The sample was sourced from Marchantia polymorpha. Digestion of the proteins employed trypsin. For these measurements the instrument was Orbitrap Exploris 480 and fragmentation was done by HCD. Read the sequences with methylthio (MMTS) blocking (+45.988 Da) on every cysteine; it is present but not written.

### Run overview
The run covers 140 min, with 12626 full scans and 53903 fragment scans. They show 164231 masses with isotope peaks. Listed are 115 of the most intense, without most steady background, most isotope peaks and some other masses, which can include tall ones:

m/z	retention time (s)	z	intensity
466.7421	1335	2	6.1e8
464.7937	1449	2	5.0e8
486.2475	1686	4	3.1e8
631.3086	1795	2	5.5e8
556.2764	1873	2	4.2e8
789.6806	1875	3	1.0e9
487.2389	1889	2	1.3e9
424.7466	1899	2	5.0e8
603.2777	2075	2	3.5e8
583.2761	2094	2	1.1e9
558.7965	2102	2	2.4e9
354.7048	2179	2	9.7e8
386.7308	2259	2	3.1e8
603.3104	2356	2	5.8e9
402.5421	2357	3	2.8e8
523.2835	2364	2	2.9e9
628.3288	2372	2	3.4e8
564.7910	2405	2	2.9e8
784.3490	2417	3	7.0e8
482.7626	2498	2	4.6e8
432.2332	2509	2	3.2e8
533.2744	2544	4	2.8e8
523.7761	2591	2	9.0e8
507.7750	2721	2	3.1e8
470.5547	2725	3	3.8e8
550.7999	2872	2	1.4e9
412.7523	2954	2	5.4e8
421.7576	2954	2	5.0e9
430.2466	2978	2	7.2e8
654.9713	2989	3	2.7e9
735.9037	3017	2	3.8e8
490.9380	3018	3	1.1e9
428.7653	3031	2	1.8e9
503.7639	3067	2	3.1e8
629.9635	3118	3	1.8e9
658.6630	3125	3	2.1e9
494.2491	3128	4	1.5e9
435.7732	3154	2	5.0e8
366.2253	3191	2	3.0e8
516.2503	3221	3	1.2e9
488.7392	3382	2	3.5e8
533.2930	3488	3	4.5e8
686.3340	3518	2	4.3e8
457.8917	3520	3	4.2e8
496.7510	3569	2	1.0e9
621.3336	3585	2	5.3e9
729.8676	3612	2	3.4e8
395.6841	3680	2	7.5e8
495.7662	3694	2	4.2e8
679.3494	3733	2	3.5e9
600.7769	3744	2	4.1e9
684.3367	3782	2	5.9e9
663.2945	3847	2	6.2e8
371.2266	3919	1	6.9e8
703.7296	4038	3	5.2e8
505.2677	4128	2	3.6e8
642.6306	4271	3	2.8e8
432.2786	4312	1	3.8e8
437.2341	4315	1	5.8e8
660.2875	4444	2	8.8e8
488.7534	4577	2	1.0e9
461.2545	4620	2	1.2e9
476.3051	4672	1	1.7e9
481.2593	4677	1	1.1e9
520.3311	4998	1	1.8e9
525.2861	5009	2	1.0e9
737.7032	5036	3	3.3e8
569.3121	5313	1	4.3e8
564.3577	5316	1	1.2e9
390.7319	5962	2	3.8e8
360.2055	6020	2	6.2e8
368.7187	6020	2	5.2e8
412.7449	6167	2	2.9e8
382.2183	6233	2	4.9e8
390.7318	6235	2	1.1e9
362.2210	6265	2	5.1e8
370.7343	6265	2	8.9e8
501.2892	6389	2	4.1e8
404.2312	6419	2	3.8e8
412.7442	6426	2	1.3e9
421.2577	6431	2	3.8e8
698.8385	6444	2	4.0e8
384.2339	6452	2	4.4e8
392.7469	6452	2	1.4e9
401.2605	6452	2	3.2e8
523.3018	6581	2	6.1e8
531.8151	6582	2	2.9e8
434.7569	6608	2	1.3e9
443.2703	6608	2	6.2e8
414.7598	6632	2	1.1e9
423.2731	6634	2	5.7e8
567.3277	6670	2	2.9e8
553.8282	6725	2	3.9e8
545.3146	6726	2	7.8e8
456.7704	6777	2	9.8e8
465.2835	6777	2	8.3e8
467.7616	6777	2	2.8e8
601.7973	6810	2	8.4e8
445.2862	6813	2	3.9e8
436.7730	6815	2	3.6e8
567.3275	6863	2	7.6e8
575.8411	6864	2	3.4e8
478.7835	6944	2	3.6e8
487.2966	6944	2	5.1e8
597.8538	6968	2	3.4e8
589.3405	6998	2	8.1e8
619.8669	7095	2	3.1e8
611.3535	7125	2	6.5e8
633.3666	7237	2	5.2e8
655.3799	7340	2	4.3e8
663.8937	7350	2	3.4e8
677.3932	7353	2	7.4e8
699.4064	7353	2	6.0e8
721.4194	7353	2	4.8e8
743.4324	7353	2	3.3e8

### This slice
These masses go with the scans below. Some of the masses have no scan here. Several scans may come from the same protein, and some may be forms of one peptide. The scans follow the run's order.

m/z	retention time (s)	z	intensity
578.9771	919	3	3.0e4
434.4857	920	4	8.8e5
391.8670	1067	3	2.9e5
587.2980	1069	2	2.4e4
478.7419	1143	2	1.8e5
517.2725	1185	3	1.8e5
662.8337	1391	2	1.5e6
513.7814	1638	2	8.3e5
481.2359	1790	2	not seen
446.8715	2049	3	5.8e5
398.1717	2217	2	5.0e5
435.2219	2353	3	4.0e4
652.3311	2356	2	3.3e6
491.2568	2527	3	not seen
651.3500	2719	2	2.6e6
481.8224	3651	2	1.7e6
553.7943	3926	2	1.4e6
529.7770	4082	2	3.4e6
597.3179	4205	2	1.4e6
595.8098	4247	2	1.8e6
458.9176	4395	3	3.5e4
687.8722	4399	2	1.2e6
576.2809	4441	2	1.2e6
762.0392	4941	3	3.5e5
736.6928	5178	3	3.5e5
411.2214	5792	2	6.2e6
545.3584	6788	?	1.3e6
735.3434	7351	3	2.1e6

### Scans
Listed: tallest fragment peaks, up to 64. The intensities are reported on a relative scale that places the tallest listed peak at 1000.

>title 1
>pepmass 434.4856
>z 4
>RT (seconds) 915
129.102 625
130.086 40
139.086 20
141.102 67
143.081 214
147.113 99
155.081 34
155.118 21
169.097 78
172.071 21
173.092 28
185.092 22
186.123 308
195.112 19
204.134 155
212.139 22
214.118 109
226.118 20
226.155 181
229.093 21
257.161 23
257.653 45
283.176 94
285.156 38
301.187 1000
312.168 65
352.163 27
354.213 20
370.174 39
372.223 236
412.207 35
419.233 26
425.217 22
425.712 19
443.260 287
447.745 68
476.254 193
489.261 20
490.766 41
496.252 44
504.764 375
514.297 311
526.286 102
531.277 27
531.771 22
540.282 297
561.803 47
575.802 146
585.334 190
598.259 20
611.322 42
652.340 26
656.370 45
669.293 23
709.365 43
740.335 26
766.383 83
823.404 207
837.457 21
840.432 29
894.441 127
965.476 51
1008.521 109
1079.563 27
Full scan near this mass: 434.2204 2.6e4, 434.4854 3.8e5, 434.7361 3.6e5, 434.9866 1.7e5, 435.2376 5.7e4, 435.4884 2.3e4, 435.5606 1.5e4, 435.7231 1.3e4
Labelled peaks: 129.102 = y1-H2O, 130.086 = y1-NH3, 143.081 = internal AA, 147.113 = y1, 155.081 = internal PG, 169.097 = b2-NH3, 172.071 = internal GGG, 185.092 = internal PS, 186.123 = b2, 204.134 = y2, 214.118 = internal AAA, 226.118 = internal APG, 226.155 = internal KP, 229.093 = internal GGGG, 257.653 = y6++, 283.176 = b3, 285.156 = internal AAAA, 301.187 = y3, 354.213 = y4-H2O, 370.174 = internal PSAGG, 372.223 = y4, 419.233 = b10++, 443.260 = y5, 447.745 = b11++, 476.254 = b12++, 496.252 = b13-NH3++, 504.764 = b13++, 514.297 = y6, 531.277 = b14-H2O++, 531.771 = b14-NH3++, 540.282 = b14++, 575.802 = b15++, 585.334 = y7, 611.322 = b16++, 656.370 = y8, 709.365 = b19-NH3++, 837.457 = b10, 1008.521 = b13, 1079.563 = b14
Best match: GKPKPSAGGGGGGAAAAAAPGK (secure)
From: Signal recognition particle subunit SRP72 (Mp_3g01460, A0AAF6AWB6)

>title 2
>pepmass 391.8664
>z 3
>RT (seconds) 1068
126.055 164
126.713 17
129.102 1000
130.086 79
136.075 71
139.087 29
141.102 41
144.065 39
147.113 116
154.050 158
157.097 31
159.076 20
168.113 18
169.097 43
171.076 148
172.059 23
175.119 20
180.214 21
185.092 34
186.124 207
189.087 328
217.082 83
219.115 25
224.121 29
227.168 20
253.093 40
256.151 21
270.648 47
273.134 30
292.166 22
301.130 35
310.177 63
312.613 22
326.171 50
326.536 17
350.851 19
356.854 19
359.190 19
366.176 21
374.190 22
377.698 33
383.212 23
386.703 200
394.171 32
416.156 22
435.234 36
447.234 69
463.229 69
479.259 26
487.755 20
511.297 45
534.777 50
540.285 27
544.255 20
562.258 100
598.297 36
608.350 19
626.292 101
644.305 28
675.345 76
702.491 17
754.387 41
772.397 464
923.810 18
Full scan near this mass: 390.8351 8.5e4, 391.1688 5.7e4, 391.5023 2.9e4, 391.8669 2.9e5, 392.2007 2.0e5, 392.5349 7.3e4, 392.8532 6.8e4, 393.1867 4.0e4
Labelled peaks: 129.102 = y1-H2O, 130.086 = y1-NH3, 136.075 = immonium Y, 147.113 = y1, 189.087 = a2, 217.082 = b2, 224.121 = y3++, 292.166 = y2-H2O, 310.177 = y2, 326.171 = internal PLD, 366.176 = internal LDH, 377.698 = y6-H2O++, 386.703 = y6++, 416.156 = internal DHY, 447.234 = y3, 463.229 = internal PLDH, 479.259 = y8++, 534.777 = y9-H2O++, 544.255 = y4-H2O, 562.258 = y4, 626.292 = internal PLDHY, 675.345 = y5, 754.387 = y6-H2O, 772.397 = y6
Best match: SEGKPLDHYK (secure)
From: Uncharacterized protein (AXG93_2899s1100, A0A176VCQ9)

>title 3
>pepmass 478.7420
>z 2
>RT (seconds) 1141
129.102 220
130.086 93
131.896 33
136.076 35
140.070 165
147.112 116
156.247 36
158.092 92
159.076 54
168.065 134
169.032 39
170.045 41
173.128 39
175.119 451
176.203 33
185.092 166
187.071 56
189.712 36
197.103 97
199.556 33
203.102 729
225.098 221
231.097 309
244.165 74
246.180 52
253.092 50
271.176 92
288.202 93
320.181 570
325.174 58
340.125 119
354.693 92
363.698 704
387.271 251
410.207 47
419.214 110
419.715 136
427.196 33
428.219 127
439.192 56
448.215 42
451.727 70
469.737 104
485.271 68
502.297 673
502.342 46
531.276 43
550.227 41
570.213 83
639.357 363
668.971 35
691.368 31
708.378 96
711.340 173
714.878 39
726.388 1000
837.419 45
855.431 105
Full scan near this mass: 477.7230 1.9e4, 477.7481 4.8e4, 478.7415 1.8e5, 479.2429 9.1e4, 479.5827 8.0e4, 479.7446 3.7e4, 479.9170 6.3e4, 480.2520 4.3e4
Labelled peaks: 158.092 = y1-NH3, 175.119 = y1, 197.103 = internal SH-CO, 203.102 = a2, 225.098 = internal SH, 231.097 = b2, 253.092 = internal HD, 271.176 = y2-NH3, 288.202 = y2, 320.181 = y5++, 340.125 = internal SHD, 354.693 = y6-H2O++, 363.698 = y6++, 387.271 = y3, 419.214 = y7-H2O++, 428.219 = y7++, 439.192 = internal SHDV, 469.737 = prec-H2O++, 485.271 = y4-NH3, 502.297 = y4, 570.213 = b5, 639.357 = y5, 708.378 = y6-H2O, 726.388 = y6, 837.419 = y7-H2O, 855.431 = y7
Best match: TESHDVLR (secure)
From: Uncharacterized protein (AXG93_2899s1100, A0A176VCQ9)

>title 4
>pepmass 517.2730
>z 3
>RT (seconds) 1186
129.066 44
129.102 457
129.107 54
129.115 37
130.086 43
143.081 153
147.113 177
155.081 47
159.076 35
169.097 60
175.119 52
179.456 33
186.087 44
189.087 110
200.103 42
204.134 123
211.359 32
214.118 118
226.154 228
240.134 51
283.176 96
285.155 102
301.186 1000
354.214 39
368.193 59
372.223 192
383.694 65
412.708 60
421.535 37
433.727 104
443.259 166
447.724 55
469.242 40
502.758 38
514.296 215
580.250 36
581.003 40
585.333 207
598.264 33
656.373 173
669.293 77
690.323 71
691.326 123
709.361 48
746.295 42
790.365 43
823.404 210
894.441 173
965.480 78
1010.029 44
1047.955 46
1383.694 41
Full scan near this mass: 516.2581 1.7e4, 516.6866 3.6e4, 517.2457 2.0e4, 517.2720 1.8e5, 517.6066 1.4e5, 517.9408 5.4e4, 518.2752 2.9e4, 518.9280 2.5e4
Relative to scan 1, this peptide measures about 185.12 Da lighter. Recurring here: scan 1's y1, y2, y3, y4, y5, y6, y7 and y8. Shifted by that mass, divided by the ion's charge: scan 1's b12++ to 383.694 (b10++ here), b13 to 823.404 (b11 here), b14 to 894.441 (b12 here), b14++ to 447.724 (b12++ here).
Labelled peaks: 129.066 = internal AG, 129.102 = y1-H2O, 130.086 = y1-NH3, 143.081 = internal AA, 147.113 = y1, 155.081 = internal PG, 159.076 = internal SA, 169.097 = internal AP, 186.087 = internal AGG, 200.103 = internal GAA, 204.134 = y2, 214.118 = internal AAA, 226.154 = b2, 240.134 = internal AAP, 283.176 = y3-H2O, 285.155 = internal AAAA, 301.186 = y3, 354.214 = y4-H2O, 372.223 = y4, 383.694 = b10++, 443.259 = y5, 447.724 = b12++, 514.296 = y6, 585.333 = y7, 656.373 = y8, 709.361 = b9, 823.404 = b11, 894.441 = b12, 965.480 = b13
Best match: PKPSAGGGGGGAAAAAAPGK (secure)
From: Signal recognition particle subunit SRP72 (Mp_3g01460, A0AAF6AWB6)

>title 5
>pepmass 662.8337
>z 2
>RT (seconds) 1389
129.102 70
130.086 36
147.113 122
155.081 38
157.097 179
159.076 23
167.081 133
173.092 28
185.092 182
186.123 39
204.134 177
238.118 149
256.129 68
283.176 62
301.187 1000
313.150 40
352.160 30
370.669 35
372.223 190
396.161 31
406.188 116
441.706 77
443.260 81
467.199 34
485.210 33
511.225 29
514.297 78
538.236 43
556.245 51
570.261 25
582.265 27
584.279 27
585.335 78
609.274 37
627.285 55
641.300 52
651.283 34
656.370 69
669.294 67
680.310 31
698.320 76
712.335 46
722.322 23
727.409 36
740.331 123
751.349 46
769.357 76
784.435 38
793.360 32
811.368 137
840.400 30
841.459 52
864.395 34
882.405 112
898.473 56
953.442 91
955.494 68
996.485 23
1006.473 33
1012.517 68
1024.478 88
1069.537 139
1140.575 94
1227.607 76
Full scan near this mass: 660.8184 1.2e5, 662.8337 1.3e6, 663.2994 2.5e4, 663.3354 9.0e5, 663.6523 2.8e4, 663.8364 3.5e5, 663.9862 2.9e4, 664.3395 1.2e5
Compared with scan 4, the neutral mass is about 225.14 Da lighter. Recurring here: scan 4's y1, y2, y3, y4, y5, y6, y7 and y8. Moved by the same mass: that scan's b12 to 669.294 (b10 here), b13 to 740.331 (b11 here).
Labelled peaks: 129.102 = y1-H2O, 130.086 = y1-NH3, 147.113 = y1, 155.081 = internal PG, 157.097 = a2, 159.076 = internal SA, 167.081 = b2-H2O, 185.092 = b2, 186.123 = y2-H2O, 204.134 = y2, 238.118 = b3-H2O, 256.129 = b3, 283.176 = y3-H2O, 301.187 = y3, 313.150 = b4, 352.160 = b5-H2O, 372.223 = y4, 443.260 = y5, 514.297 = y6, 585.335 = y7, 641.300 = a10, 651.283 = b10-H2O, 656.370 = y8, 669.294 = b10, 712.335 = a11, 722.322 = b11-H2O, 727.409 = y9, 740.331 = b11, 784.435 = y10, 793.360 = b12-H2O, 811.368 = b12, 841.459 = y11, 864.395 = b13-H2O, 882.405 = b13, 898.473 = y12, 953.442 = b14, 955.494 = y13, 996.485 = a15, 1006.473 = b15-H2O, 1012.517 = y14, 1024.478 = b15, 1069.537 = y15, 1140.575 = y16, 1227.607 = y17
Best match: PSAGGGGGGAAAAAAPGK (secure)
From: Signal recognition particle subunit SRP72 (Mp_3g01460, A0AAF6AWB6)

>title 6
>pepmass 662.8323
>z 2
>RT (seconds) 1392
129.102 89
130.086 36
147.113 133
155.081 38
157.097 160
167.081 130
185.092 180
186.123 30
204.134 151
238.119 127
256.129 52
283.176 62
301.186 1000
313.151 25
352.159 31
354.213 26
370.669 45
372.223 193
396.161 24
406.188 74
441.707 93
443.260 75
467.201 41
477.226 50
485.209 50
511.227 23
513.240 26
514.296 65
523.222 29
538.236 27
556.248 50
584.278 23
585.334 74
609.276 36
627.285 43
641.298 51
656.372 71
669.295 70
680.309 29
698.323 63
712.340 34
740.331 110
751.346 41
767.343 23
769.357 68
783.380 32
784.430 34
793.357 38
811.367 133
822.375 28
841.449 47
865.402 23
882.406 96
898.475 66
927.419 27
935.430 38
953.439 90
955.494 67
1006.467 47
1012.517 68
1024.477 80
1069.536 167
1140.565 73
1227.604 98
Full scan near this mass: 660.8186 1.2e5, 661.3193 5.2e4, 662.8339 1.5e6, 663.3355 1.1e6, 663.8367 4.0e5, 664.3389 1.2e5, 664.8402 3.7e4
The same precursor as scan 5 and at about the same time. Recurring here: scan 5's y10, y11, y12, y13, y14, y15, y16 and y17.
Labelled peaks: 129.102 = y1-H2O, 130.086 = y1-NH3, 147.113 = y1, 155.081 = internal PG, 157.097 = a2, 167.081 = b2-H2O, 185.092 = b2, 186.123 = y2-H2O, 204.134 = y2, 238.119 = b3-H2O, 256.129 = b3, 283.176 = y3-H2O, 301.186 = y3, 313.151 = b4, 352.159 = b5-H2O, 354.213 = y4-H2O, 372.223 = y4, 443.260 = y5, 514.296 = y6, 523.222 = b8-H2O, 585.334 = y7, 641.298 = a10, 656.372 = y8, 669.295 = b10, 712.340 = a11, 740.331 = b11, 784.430 = y10, 793.357 = b12-H2O, 811.367 = b12, 841.449 = y11, 882.406 = b13, 898.475 = y12, 935.430 = b14-H2O, 953.439 = b14, 955.494 = y13, 1006.467 = b15-H2O, 1012.517 = y14, 1024.477 = b15, 1069.536 = y15, 1140.565 = y16, 1227.604 = y17
Best match: PSAGGGGGGAAAAAAPGK (secure)
From: Signal recognition particle subunit SRP72 (Mp_3g01460, A0AAF6AWB6)

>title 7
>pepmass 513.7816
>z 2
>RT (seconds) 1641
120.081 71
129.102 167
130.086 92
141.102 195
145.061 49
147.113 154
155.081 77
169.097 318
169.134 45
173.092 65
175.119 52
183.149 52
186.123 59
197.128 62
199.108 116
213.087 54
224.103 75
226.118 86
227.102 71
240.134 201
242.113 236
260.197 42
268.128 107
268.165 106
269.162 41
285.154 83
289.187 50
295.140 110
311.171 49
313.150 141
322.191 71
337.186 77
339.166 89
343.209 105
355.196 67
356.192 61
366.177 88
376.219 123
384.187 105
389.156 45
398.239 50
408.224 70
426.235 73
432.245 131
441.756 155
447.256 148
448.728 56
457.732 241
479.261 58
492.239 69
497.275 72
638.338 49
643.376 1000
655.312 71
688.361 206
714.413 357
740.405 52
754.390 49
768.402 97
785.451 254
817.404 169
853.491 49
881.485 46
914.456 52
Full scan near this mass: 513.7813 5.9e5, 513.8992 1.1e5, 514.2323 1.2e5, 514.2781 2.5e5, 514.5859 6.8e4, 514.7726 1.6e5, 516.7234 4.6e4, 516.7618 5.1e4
Labelled peaks: 129.102 = y1-H2O, 130.086 = y1-NH3, 141.102 = internal PA-CO, 145.061 = b2, 147.113 = y1, 155.081 = internal GP, 169.097 = internal PA, 169.134 = internal PV-CO, 197.128 = internal PV, 224.103 = b3-H2O, 226.118 = internal GPA, 240.134 = internal PAA, 242.113 = b3, 268.165 = internal APV, 285.154 = a4, 289.187 = y3, 295.140 = b4-H2O, 313.150 = b4, 322.191 = y7++, 337.186 = internal PAAP, 355.196 = internal PVAS, 356.192 = a5, 366.177 = b5-H2O, 376.219 = y4, 384.187 = b5, 426.235 = internal PVASA, 441.756 = y10++, 447.256 = y5, 497.275 = internal PVASAA, 643.376 = y7, 714.413 = y8, 785.451 = y9
Best match: SGPAAPVASAAK (secure)
From: Signal recognition particle subunit SRP72 (Mp_3g01460, A0AAF6AWB6)

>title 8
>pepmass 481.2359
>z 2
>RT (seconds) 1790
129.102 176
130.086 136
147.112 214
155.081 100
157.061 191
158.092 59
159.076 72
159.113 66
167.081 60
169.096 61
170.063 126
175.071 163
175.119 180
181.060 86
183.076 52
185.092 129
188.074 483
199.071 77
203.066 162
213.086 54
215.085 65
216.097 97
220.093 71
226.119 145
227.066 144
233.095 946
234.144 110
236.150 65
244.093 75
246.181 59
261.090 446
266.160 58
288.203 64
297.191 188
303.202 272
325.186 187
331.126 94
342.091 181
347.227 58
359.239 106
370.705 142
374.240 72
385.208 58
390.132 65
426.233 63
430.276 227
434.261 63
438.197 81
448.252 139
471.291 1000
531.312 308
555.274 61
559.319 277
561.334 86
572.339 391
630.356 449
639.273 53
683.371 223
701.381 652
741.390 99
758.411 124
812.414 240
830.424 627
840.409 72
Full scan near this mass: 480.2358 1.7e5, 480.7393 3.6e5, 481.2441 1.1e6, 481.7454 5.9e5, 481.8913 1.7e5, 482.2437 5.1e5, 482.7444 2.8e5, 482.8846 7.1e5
Labelled peaks: 129.102 = y1-H2O, 130.086 = y1-NH3, 147.112 = y1, 169.096 = internal PA, 226.119 = internal PAG, 233.095 = a2, 236.150 = y5++, 246.181 = y2, 261.090 = b2, 303.202 = y3, 325.186 = internal PAGV, 374.240 = y4, 390.132 = b3, 471.291 = y5, 572.339 = y6, 683.371 = y7-H2O, 701.381 = y7, 812.414 = y8-H2O, 830.424 = y8
Best match: MEETPAGVK (secure)
From: DRBM domain-containing protein (AXG93_3756s1210, A0A176VI63)

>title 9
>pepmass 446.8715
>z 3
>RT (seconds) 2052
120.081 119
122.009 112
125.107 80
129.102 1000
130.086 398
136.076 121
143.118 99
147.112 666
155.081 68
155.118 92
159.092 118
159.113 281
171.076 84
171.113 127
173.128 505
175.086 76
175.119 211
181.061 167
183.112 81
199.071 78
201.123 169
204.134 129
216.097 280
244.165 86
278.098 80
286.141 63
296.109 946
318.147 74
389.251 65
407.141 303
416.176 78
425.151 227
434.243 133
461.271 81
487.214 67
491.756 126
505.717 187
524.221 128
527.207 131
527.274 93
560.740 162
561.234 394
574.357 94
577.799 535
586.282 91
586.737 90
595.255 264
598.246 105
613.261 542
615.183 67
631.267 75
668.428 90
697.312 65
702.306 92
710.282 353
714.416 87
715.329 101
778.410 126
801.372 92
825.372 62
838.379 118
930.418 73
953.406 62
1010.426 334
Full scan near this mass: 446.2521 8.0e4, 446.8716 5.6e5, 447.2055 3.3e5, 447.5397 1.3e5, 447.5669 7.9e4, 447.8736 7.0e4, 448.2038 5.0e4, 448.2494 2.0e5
Labelled peaks: 129.102 = y1-H2O, 130.086 = y1-NH3, 143.118 = internal AV-CO, 147.112 = y1, 171.113 = internal AV, 173.128 = a2, 183.112 = b2-H2O, 201.123 = b2, 216.097 = internal SQ, 278.098 = y2-H2O, 286.141 = internal DAV, 296.109 = y2, 407.141 = y3-H2O, 416.176 = internal GDKD, 425.151 = y3, 505.717 = y9++, 524.221 = y4, 560.740 = y10-H2O++, 561.234 = y10-NH3++, 595.255 = y5, 613.261 = y11++, 710.282 = y6, 838.379 = y7, 953.406 = y8, 1010.426 = y9
Best match: LSQGDKDAVECK (secure)
From: Signal recognition particle subunit SRP72 (Mp_3g01460, A0AAF6AWB6)

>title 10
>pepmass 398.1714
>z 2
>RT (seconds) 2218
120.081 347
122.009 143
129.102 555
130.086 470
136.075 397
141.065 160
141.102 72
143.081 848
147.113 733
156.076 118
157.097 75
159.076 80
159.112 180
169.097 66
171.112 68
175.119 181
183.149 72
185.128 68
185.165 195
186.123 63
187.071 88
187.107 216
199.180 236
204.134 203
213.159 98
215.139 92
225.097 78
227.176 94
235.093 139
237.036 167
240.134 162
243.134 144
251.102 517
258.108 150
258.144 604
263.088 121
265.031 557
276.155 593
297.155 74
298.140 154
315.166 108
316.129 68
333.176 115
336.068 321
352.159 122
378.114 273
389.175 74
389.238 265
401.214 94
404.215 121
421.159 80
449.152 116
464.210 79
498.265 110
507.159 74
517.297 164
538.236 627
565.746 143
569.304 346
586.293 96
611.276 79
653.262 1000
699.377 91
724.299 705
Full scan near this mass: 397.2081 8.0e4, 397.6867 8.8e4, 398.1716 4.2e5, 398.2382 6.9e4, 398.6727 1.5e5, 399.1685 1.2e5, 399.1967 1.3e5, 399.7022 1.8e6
Labelled peaks: 129.102 = y1-H2O, 130.086 = y1-NH3, 143.081 = b2, 147.113 = y1, 159.076 = internal AD-CO, 187.071 = internal AD, 215.139 = internal LE-CO, 235.093 = internal CL-CO, 237.036 = internal DC-CO, 243.134 = internal LE, 258.108 = b3, 258.144 = y2-H2O, 263.088 = internal CL, 265.031 = internal DC, 276.155 = y2, 336.068 = internal ADC, 378.114 = internal DCL, 389.238 = y3, 449.152 = internal ADCL, 507.159 = internal DCLE, 538.236 = y4, 653.262 = y5, 724.299 = y6
Best match: AADCLEK (secure)
From: Signal recognition particle subunit SRP72 (Mp_3g01460, A0AAF6AWB6)

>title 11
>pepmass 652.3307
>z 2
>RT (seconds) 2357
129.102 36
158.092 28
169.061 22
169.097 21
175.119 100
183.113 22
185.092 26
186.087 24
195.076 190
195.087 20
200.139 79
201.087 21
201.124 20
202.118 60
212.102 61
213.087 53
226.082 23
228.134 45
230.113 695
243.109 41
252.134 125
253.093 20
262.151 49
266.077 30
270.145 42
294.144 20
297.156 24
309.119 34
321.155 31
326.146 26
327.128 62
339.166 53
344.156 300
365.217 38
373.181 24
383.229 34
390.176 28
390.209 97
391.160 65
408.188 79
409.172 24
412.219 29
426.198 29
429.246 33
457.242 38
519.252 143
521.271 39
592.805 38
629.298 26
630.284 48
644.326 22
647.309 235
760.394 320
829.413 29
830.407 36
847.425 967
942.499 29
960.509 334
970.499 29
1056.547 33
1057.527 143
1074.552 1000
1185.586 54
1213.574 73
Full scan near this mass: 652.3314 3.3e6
Labelled peaks: 158.092 = y1-NH3, 175.119 = y1, 183.113 = internal LS-H2O, 200.139 = internal NL-CO, 201.124 = internal LS, 202.118 = a2, 212.102 = b2-H2O, 213.087 = b2-NH3, 228.134 = internal NL, 230.113 = b2, 243.109 = internal QN, 262.151 = y2, 326.146 = b3-H2O, 327.128 = b3-NH3, 344.156 = b3, 373.181 = y3-NH3, 390.209 = y3, 429.246 = a4, 457.242 = b4, 519.252 = y4, 592.805 = y10-H2O++, 629.298 = y5-H2O, 630.284 = y5-NH3, 647.309 = y5, 760.394 = y6, 829.413 = y7-H2O, 830.407 = y7-NH3, 847.425 = y7, 942.499 = y8-H2O, 960.509 = y8, 1056.547 = y9-H2O, 1057.527 = y9-NH3, 1074.552 = y9, 1185.586 = y10-NH3
Best match: TQNLSLQEQSR (secure)
From: VHS domain-containing protein (AXG93_1276s1050, A0A176WGY4)

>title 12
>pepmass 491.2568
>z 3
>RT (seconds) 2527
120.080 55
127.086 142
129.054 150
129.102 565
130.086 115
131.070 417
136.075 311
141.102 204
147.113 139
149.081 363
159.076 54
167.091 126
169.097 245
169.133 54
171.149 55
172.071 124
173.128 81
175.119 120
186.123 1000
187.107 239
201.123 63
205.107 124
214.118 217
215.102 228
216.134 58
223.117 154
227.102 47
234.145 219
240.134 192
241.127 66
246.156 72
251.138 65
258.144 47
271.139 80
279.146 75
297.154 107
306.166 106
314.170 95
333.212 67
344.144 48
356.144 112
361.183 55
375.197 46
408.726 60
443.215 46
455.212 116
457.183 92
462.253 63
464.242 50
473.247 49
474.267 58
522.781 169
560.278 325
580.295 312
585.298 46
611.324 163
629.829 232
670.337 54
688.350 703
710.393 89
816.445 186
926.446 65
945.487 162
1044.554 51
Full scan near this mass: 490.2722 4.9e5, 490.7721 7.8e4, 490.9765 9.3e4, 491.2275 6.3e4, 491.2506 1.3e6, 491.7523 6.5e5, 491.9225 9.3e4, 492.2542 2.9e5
Labelled peaks: 129.102 = y1-H2O, 130.086 = y1-NH3, 147.113 = y1, 169.097 = internal VS-H2O, 186.123 = a2, 187.107 = internal VS, 214.118 = b2, 215.102 = internal VD, 216.134 = y2-H2O, 223.117 = y4-NH3++, 227.102 = internal PE, 234.145 = y2, 240.134 = internal EK-H2O, 258.144 = internal EK, 314.170 = internal VVD, 333.212 = y3, 344.144 = internal DVE, 356.144 = internal PEE, 408.726 = y7++, 443.215 = internal VDVE, 455.212 = internal PEEV, 462.253 = y4, 464.242 = y8-H2O++, 473.247 = y8++, 522.781 = y9++, 580.295 = y10++, 629.829 = y11++, 670.337 = y6-H2O, 688.350 = y6, 816.445 = y7, 945.487 = y8, 1044.554 = y9
Best match: NVVDVEKPEEVSK (secure)
From: Uncharacterized protein (AXG93_2899s1100, A0A176VCQ9)

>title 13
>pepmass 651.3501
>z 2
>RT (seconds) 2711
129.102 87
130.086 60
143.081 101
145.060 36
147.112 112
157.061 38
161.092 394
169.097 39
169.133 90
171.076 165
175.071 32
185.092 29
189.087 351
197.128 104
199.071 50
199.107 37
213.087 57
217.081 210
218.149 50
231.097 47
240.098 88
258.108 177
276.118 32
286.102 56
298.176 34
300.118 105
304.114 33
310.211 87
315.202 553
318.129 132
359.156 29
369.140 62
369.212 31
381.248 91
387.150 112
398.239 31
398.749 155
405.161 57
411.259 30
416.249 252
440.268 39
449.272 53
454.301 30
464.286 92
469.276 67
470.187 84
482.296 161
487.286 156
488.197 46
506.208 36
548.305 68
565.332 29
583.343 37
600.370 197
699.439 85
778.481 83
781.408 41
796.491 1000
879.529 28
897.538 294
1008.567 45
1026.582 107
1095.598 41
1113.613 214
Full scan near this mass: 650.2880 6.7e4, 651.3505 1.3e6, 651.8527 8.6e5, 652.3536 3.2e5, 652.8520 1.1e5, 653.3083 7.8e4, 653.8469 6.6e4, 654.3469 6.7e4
Labelled peaks: 129.102 = y1-H2O, 130.086 = y1-NH3, 147.112 = y1, 157.061 = internal SS-H2O, 161.092 = a2, 169.097 = internal PA, 169.133 = internal PV-CO, 171.076 = b2-H2O, 175.071 = internal SS, 189.087 = b2, 197.128 = internal PV, 199.071 = internal SE-H2O, 199.107 = internal TP, 213.087 = internal ET-H2O, 217.081 = internal SE, 218.149 = y2, 231.097 = internal ET, 258.108 = b3-H2O, 276.118 = b3, 286.102 = internal SSE-H2O, 298.176 = y3-NH3, 300.118 = internal SET-H2O, 304.114 = internal SSE, 310.211 = internal PVL, 315.202 = y3, 318.129 = internal SET, 381.248 = internal PVLA, 387.150 = b4-H2O, 398.239 = y4-H2O, 398.749 = y8++, 405.161 = b4, 411.259 = internal TPVL, 416.249 = y4, 440.268 = y9-H2O++, 449.272 = y9++, 469.276 = y5-H2O, 482.296 = internal PVLAT, 487.286 = y5, 488.197 = b5-H2O, 506.208 = b5, 548.305 = y11-H2O++, 583.343 = y6-NH3, 600.370 = y6, 699.439 = y7, 778.481 = y8-H2O, 796.491 = y8, 879.529 = y9-H2O, 897.538 = y9, 1008.567 = y10-H2O, 1026.582 = y10, 1095.598 = y11-H2O, 1113.613 = y11
Best match: TSSETPVLATPAK (secure)
From: DRBM domain-containing protein (AXG93_3756s1210, A0A176VI63)

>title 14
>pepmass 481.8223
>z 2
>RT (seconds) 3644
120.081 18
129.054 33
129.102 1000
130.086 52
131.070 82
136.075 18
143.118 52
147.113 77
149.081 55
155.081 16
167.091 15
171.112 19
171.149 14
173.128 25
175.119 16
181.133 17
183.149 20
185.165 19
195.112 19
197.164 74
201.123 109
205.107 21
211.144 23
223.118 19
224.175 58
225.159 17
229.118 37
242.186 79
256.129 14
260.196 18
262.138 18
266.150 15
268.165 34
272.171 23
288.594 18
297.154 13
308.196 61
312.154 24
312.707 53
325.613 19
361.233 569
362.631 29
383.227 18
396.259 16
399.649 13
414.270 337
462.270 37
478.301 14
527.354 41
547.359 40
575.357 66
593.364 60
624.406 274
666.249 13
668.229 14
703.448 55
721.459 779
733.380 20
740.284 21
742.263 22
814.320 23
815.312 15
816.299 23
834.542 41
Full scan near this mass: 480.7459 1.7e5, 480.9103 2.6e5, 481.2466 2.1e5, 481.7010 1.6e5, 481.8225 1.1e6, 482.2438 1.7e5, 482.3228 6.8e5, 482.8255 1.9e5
Labelled peaks: 129.102 = y1-H2O, 130.086 = y1-NH3, 143.118 = internal GL-CO, 147.113 = y1, 155.081 = internal PG, 171.112 = internal GL, 183.149 = internal LP-CO, 195.112 = internal PP, 211.144 = internal LP, 224.175 = b2-H2O, 225.159 = b2-NH3, 242.186 = b2, 260.196 = y2, 268.165 = internal LPG, 308.196 = internal LPP, 312.707 = y6++, 361.233 = y7++, 396.259 = y4-H2O, 414.270 = y4, 462.270 = internal PPLPG, 478.301 = internal PLPGL, 527.354 = y5, 575.357 = internal PPLPGL, 624.406 = y6, 703.448 = b7, 721.459 = y7, 834.542 = y8
Best match: KLPPLPGLK (secure)
From: Signal recognition particle subunit SRP72 (Mp_3g01460, A0AAF6AWB6)

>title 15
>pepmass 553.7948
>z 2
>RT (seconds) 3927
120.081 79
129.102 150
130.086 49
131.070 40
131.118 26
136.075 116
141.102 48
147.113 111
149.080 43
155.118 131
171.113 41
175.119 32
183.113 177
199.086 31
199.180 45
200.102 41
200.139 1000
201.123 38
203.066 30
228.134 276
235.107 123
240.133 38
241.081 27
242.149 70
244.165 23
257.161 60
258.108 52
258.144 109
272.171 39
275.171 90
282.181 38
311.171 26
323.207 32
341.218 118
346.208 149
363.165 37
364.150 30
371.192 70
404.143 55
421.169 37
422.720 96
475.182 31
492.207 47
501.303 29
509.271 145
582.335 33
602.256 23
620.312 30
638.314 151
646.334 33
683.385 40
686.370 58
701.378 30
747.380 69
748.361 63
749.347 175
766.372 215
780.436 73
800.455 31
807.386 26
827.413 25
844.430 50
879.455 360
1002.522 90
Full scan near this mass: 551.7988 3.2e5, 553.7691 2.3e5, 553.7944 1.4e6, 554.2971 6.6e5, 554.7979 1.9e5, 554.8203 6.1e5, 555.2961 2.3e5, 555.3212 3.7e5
Labelled peaks: 129.102 = y1-H2O, 130.086 = y1-NH3, 136.075 = immonium Y, 147.113 = y1, 200.102 = internal AQ, 200.139 = a2, 228.134 = b2, 235.107 = internal YA, 242.149 = internal LQ, 257.161 = y2-H2O, 258.108 = internal QE, 258.144 = y2-NH3, 275.171 = y2, 323.207 = b3-H2O, 341.218 = b3, 346.208 = y3, 363.165 = internal YAQ, 364.150 = internal EYA, 371.192 = internal LQE, 421.169 = internal QEY, 492.207 = internal QEYA, 509.271 = y4, 638.314 = y5, 748.361 = y6-H2O, 749.347 = y6-NH3, 766.372 = y6, 879.455 = y7
Best match: NLLQEYAQK (secure)
From: DRBM domain-containing protein (AXG93_3756s1210, A0A176VI63)

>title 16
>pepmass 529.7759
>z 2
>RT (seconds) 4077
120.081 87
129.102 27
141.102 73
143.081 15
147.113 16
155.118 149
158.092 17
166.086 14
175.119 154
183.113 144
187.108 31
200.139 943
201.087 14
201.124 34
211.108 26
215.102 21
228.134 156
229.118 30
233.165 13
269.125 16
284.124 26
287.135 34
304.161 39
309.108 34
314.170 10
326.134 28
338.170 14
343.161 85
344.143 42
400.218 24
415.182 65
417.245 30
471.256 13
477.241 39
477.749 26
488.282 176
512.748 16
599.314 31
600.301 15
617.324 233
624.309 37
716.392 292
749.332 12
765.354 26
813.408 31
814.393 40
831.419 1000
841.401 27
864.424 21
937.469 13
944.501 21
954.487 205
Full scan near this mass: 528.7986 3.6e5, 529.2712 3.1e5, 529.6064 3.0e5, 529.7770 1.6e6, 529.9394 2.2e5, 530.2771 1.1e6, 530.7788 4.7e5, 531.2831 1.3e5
Labelled peaks: 158.092 = y1-NH3, 175.119 = y1, 187.108 = internal DV-CO, 200.139 = a2, 201.087 = internal EA, 201.124 = internal ID-CO, 211.108 = b2-NH3, 215.102 = internal DV, 228.134 = b2, 229.118 = internal ID, 287.135 = y2-NH3, 304.161 = y2, 314.170 = internal EAL, 326.134 = b3-NH3, 343.161 = b3, 344.143 = internal DVE, 400.218 = y3-NH3, 415.182 = internal DVEA, 417.245 = y3, 471.256 = y4-NH3, 488.282 = y4, 599.314 = y5-H2O, 600.301 = y5-NH3, 617.324 = y5, 716.392 = y6, 813.408 = y7-H2O, 814.393 = y7-NH3, 831.419 = y7, 944.501 = y8
Best match: NIDVEALER (secure)
From: Signal recognition particle subunit SRP72 (Mp_3g01460, A0AAF6AWB6)

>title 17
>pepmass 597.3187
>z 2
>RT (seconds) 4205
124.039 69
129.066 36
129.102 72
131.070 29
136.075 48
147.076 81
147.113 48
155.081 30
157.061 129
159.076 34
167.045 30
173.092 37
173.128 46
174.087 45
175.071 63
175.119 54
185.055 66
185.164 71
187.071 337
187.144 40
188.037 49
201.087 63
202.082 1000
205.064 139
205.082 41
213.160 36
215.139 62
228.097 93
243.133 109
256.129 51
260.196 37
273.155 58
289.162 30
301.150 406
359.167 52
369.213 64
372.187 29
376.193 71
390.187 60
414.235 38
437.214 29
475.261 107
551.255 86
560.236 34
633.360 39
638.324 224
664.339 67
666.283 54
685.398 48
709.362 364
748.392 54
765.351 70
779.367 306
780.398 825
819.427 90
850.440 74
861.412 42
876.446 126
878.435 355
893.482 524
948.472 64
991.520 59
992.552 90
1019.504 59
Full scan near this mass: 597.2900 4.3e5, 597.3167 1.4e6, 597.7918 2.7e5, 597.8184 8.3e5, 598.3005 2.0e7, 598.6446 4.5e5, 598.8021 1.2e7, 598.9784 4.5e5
Labelled peaks: 136.075 = immonium Y, 174.087 = a2, 175.119 = y1, 185.055 = b2-NH3, 185.164 = internal VI-CO, 202.082 = b2, 213.160 = internal VI, 273.155 = a3, 289.162 = y3, 301.150 = b3, 359.167 = y4-NH3, 376.193 = y4, 414.235 = b4, 475.261 = y5, 638.324 = y6, 709.362 = y7, 780.398 = y8, 893.482 = y9, 992.552 = y10
Best match: SNVIAAYVSGGR (secure)
From: Signal recognition particle subunit SRP72 (Mp_3g01460, A0AAF6AWB6)

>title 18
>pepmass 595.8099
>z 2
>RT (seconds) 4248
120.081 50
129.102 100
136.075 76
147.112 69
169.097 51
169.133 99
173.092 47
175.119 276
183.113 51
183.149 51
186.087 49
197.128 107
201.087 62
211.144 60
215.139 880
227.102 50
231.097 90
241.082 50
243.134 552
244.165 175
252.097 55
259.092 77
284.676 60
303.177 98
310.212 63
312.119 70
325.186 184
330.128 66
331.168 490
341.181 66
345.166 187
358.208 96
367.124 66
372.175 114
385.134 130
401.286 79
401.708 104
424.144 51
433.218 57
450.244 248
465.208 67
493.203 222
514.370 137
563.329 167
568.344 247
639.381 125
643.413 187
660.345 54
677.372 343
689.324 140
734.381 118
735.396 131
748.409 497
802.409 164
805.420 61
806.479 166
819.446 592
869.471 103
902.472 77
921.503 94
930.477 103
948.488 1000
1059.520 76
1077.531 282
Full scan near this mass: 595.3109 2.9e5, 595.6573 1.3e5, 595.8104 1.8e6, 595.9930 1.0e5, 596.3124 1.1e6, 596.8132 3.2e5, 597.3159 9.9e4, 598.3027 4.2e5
Labelled peaks: 120.081 = immonium F, 173.092 = internal EA-CO, 175.119 = y1, 186.087 = internal AN, 201.087 = internal EA, 215.139 = a2, 231.097 = internal EE-CO, 241.082 = internal EE-H2O, 243.134 = b2, 259.092 = internal EE, 303.177 = y2, 312.119 = internal EEA-H2O, 330.128 = internal EEA, 372.175 = b3, 433.218 = y3-NH3, 450.244 = y3, 563.329 = y4, 660.345 = y5-NH3, 677.372 = y5, 748.409 = y6, 819.446 = y7, 930.477 = y8-H2O, 948.488 = y8, 1059.520 = y9-H2O, 1077.531 = y9
Best match: LEEAANLFQR (secure)
From: Signal recognition particle subunit SRP72 (Mp_3g01460, A0AAF6AWB6)

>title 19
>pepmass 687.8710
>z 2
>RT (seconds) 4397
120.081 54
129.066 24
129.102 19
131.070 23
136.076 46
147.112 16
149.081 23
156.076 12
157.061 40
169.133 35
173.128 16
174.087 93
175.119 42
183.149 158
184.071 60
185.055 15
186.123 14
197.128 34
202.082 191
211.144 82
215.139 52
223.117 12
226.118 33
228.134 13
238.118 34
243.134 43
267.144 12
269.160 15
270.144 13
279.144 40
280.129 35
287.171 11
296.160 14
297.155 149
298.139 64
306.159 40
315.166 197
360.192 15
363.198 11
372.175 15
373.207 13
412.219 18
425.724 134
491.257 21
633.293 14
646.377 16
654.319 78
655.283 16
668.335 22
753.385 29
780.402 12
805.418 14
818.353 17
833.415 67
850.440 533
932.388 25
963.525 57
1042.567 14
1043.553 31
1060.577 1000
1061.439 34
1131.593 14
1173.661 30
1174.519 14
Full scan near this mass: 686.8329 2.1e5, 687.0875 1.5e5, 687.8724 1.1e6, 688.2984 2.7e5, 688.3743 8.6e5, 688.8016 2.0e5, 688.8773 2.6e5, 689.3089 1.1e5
Labelled peaks: 136.076 = immonium Y, 169.133 = internal PV-CO, 174.087 = a2, 175.119 = y1, 183.149 = internal LP-CO, 184.071 = b2-H2O, 185.055 = b2-NH3, 197.128 = internal PV, 202.082 = b2, 211.144 = internal LP, 287.171 = a3, 297.155 = b3-H2O, 298.139 = b3-NH3, 315.166 = b3, 360.192 = internal PVY, 363.198 = y3, 412.219 = b4, 425.724 = y7++, 491.257 = y4, 654.319 = y5, 753.385 = y6, 833.415 = y7-NH3, 850.440 = y7, 963.525 = y8, 1042.567 = y9-H2O, 1043.553 = y9-NH3, 1060.577 = y9, 1173.661 = y10
Best match: NSLPLPVYQSTR (secure)
From: DRBM domain-containing protein (AXG93_3756s1210, A0A176VI63)

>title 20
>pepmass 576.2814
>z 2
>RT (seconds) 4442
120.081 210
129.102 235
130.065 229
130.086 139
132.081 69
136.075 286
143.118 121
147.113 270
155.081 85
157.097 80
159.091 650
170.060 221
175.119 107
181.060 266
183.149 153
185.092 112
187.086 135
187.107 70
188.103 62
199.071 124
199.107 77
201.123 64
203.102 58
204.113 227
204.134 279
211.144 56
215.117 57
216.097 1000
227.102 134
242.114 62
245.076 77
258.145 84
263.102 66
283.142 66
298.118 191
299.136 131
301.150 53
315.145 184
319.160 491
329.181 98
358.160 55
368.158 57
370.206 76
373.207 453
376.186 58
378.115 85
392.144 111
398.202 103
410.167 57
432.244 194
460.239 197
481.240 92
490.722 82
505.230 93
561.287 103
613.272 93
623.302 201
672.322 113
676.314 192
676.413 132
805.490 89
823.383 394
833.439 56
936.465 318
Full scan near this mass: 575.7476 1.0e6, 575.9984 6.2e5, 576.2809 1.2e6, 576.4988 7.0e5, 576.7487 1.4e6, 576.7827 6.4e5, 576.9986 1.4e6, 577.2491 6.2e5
Labelled peaks: 120.081 = immonium F, 129.102 = y1-H2O, 130.086 = y1-NH3, 147.113 = y1, 187.107 = y2-NH3, 188.103 = a2, 199.071 = b2-NH3, 204.134 = y2, 216.097 = b2, 301.150 = y3-H2O, 319.160 = y3, 329.181 = b3, 358.160 = internal DEL, 376.186 = internal LFD, 392.144 = internal FDE, 432.244 = y4, 505.230 = internal LFDE, 561.287 = y5, 676.314 = y6, 823.383 = y7, 936.465 = y8
Best match: SQLFDELN(deam)GK (secure)
From: Uncharacterized protein (AXG93_2899s1100, A0A176VCQ9)

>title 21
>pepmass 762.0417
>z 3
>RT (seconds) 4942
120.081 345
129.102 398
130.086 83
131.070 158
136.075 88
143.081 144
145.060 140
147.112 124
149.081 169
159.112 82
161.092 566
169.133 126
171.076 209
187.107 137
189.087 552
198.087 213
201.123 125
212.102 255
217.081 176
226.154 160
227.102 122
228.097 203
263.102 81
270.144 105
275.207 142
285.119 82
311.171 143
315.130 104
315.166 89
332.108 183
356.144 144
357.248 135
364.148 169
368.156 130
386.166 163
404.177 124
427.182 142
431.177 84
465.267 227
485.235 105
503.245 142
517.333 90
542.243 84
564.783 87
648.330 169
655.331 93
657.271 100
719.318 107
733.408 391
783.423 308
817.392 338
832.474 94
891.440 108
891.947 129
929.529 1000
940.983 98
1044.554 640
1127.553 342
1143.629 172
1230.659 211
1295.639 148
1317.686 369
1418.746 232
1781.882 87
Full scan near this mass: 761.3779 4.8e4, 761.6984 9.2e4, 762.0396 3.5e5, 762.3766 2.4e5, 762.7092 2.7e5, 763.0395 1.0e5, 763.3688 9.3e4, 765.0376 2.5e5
Labelled peaks: 120.081 = immonium F, 129.102 = y1-H2O, 130.086 = y1-NH3, 145.060 = internal SG, 147.112 = y1, 159.112 = internal SV-CO, 161.092 = a2, 171.076 = b2-H2O, 187.107 = internal SV, 189.087 = b2, 201.123 = internal VT, 217.081 = internal TD, 228.097 = b3-H2O, 263.102 = internal DF, 275.207 = y2, 315.130 = b4-H2O, 315.166 = internal GSAV, 364.148 = internal TDF, 386.166 = b5-H2O, 404.177 = b5, 465.267 = y8++, 485.235 = b6-H2O, 503.245 = b6, 517.333 = y4, 542.243 = internal PVSEE, 655.331 = internal PVSEEL, 719.318 = b8, 733.408 = y6, 832.474 = y7, 891.440 = y16++, 891.947 = y16++ iso1, 929.529 = y8, 940.983 = y17++, 1044.554 = y9, 1143.629 = y10, 1230.659 = y11, 1317.686 = y12, 1418.746 = y13, 1781.882 = y16
Best match: TSGSAVTDFTSSVDPVSEELKK (secure)
From: Uncharacterized protein (AXG93_2899s1100, A0A176VCQ9)

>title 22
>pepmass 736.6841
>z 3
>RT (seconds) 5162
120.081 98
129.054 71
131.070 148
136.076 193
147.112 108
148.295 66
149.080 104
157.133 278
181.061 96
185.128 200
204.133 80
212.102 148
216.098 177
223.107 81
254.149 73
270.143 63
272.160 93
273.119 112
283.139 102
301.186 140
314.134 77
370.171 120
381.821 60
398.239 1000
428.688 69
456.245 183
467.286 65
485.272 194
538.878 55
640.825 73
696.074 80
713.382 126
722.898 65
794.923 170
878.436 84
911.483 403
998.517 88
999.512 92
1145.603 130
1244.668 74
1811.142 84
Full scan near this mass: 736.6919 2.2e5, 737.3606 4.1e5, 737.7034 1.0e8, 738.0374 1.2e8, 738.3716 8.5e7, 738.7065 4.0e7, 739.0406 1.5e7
Labelled peaks: 120.081 = immonium F, 136.076 = immonium Y, 147.112 = y1, 157.133 = a2, 185.128 = b2, 204.133 = y2, 212.102 = internal PN, 254.149 = b3-H2O, 272.160 = b3, 273.119 = internal NAS, 283.139 = internal PNA, 301.186 = y3, 314.134 = internal PTD, 370.171 = internal SPNA, 398.239 = y4, 456.245 = y9++, 485.272 = y5, 640.825 = y13++, 713.382 = y7, 911.483 = y9, 998.517 = y10, 999.512 = y10 iso1
Best match: ALSYDGFSSPNASPTDLSPPGK (secure)
From: Uncharacterized protein (AXG93_2899s1100, A0A176VCQ9)

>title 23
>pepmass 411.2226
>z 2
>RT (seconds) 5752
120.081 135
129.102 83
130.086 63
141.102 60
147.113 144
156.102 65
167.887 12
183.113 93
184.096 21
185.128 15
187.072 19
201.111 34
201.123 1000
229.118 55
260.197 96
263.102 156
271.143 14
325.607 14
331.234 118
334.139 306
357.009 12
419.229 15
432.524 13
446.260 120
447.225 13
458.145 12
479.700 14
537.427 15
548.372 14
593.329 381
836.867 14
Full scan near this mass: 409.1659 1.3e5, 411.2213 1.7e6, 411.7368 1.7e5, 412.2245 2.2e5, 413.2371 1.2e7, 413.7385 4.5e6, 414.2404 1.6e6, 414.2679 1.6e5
Labelled peaks: 120.081 = immonium F, 129.102 = y1-H2O, 130.086 = y1-NH3, 147.113 = y1, 185.128 = internal AL, 187.072 = internal DA, 201.123 = a2, 229.118 = b2, 260.197 = y2, 263.102 = internal FD, 331.234 = y3, 334.139 = internal FDA, 446.260 = y4, 447.225 = internal LFDA, 593.329 = y5
Best match: DLFDALK (secure)
From: Signal recognition particle subunit SRP72 (Mp_3g01460, A0AAF6AWB6)

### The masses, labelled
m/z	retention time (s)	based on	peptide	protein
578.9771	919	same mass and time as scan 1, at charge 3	GKPKPSAGGGGGGAAAAAAPGK	Signal recognition particle subunit SRP72 (A0AAF6AWB6)
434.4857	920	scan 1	GKPKPSAGGGGGGAAAAAAPGK	Signal recognition particle subunit SRP72 (A0AAF6AWB6)
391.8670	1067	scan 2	SEGKPLDHYK	Uncharacterized protein (A0A176VCQ9)
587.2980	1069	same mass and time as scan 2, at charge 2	SEGKPLDHYK	Uncharacterized protein (A0A176VCQ9)
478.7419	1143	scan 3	TESHDVLR	Uncharacterized protein (A0A176VCQ9)
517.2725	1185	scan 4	PKPSAGGGGGGAAAAAAPGK	Signal recognition particle subunit SRP72 (A0AAF6AWB6)
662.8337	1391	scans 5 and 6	PSAGGGGGGAAAAAAPGK	Signal recognition particle subunit SRP72 (A0AAF6AWB6)
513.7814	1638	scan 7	SGPAAPVASAAK	Signal recognition particle subunit SRP72 (A0AAF6AWB6)
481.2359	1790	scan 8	MEETPAGVK	DRBM domain-containing protein (A0A176VI63)
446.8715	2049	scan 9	LSQGDKDAVECK	Signal recognition particle subunit SRP72 (A0AAF6AWB6)
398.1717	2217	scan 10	AADCLEK	Signal recognition particle subunit SRP72 (A0AAF6AWB6)
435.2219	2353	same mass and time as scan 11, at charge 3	TQNLSLQEQSR	VHS domain-containing protein (A0A176WGY4)
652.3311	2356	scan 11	TQNLSLQEQSR	VHS domain-containing protein (A0A176WGY4)
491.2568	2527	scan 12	NVVDVEKPEEVSK	Uncharacterized protein (A0A176VCQ9)
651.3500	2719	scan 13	TSSETPVLATPAK	DRBM domain-containing protein (A0A176VI63)
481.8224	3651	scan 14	KLPPLPGLK	Signal recognition particle subunit SRP72 (A0AAF6AWB6)
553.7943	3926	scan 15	NLLQEYAQK	DRBM domain-containing protein (A0A176VI63)
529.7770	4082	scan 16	NIDVEALER	Signal recognition particle subunit SRP72 (A0AAF6AWB6)
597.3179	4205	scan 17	SNVIAAYVSGGR	Signal recognition particle subunit SRP72 (A0AAF6AWB6)
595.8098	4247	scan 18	LEEAANLFQR	Signal recognition particle subunit SRP72 (A0AAF6AWB6)
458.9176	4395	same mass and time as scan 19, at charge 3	NSLPLPVYQSTR	DRBM domain-containing protein (A0A176VI63)
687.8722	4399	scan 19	NSLPLPVYQSTR	DRBM domain-containing protein (A0A176VI63)
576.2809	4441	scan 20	SQLFDELN(deam)GK	Uncharacterized protein (A0A176VCQ9)
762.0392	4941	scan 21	TSGSAVTDFTSSVDPVSEELKK	Uncharacterized protein (A0A176VCQ9)
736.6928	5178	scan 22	ALSYDGFSSPNASPTDLSPPGK	Uncharacterized protein (A0A176VCQ9)
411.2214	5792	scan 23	DLFDALK	Signal recognition particle subunit SRP72 (A0AAF6AWB6)
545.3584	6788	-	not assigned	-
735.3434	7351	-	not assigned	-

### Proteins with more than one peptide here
- Scans 1, 4, 5, 6, 7, 9, 10, 14, 16, 17, 18 and 23: 11 peptides of Signal recognition particle subunit SRP72 (Mp_3g01460, A0AAF6AWB6). These scans cover residues 7-28, 82-93, 186-197, 317-323, 442-448, 514-523, 558-575 and 677-688 of its 710 residues.
- Scans 2, 3, 12, 20, 21 and 22: 6 peptides of Uncharacterized protein (AXG93_2899s1100, A0A176VCQ9). These scans cover residues 214-235, 268-277, 303-315, 475-484, 515-522 and 528-549 of its 557 residues.
- Scans 8, 13, 15 and 19: 4 peptides of DRBM domain-containing protein (AXG93_3756s1210, A0A176VI63). These scans cover residues 136-156 and 256-277 of its 353 residues.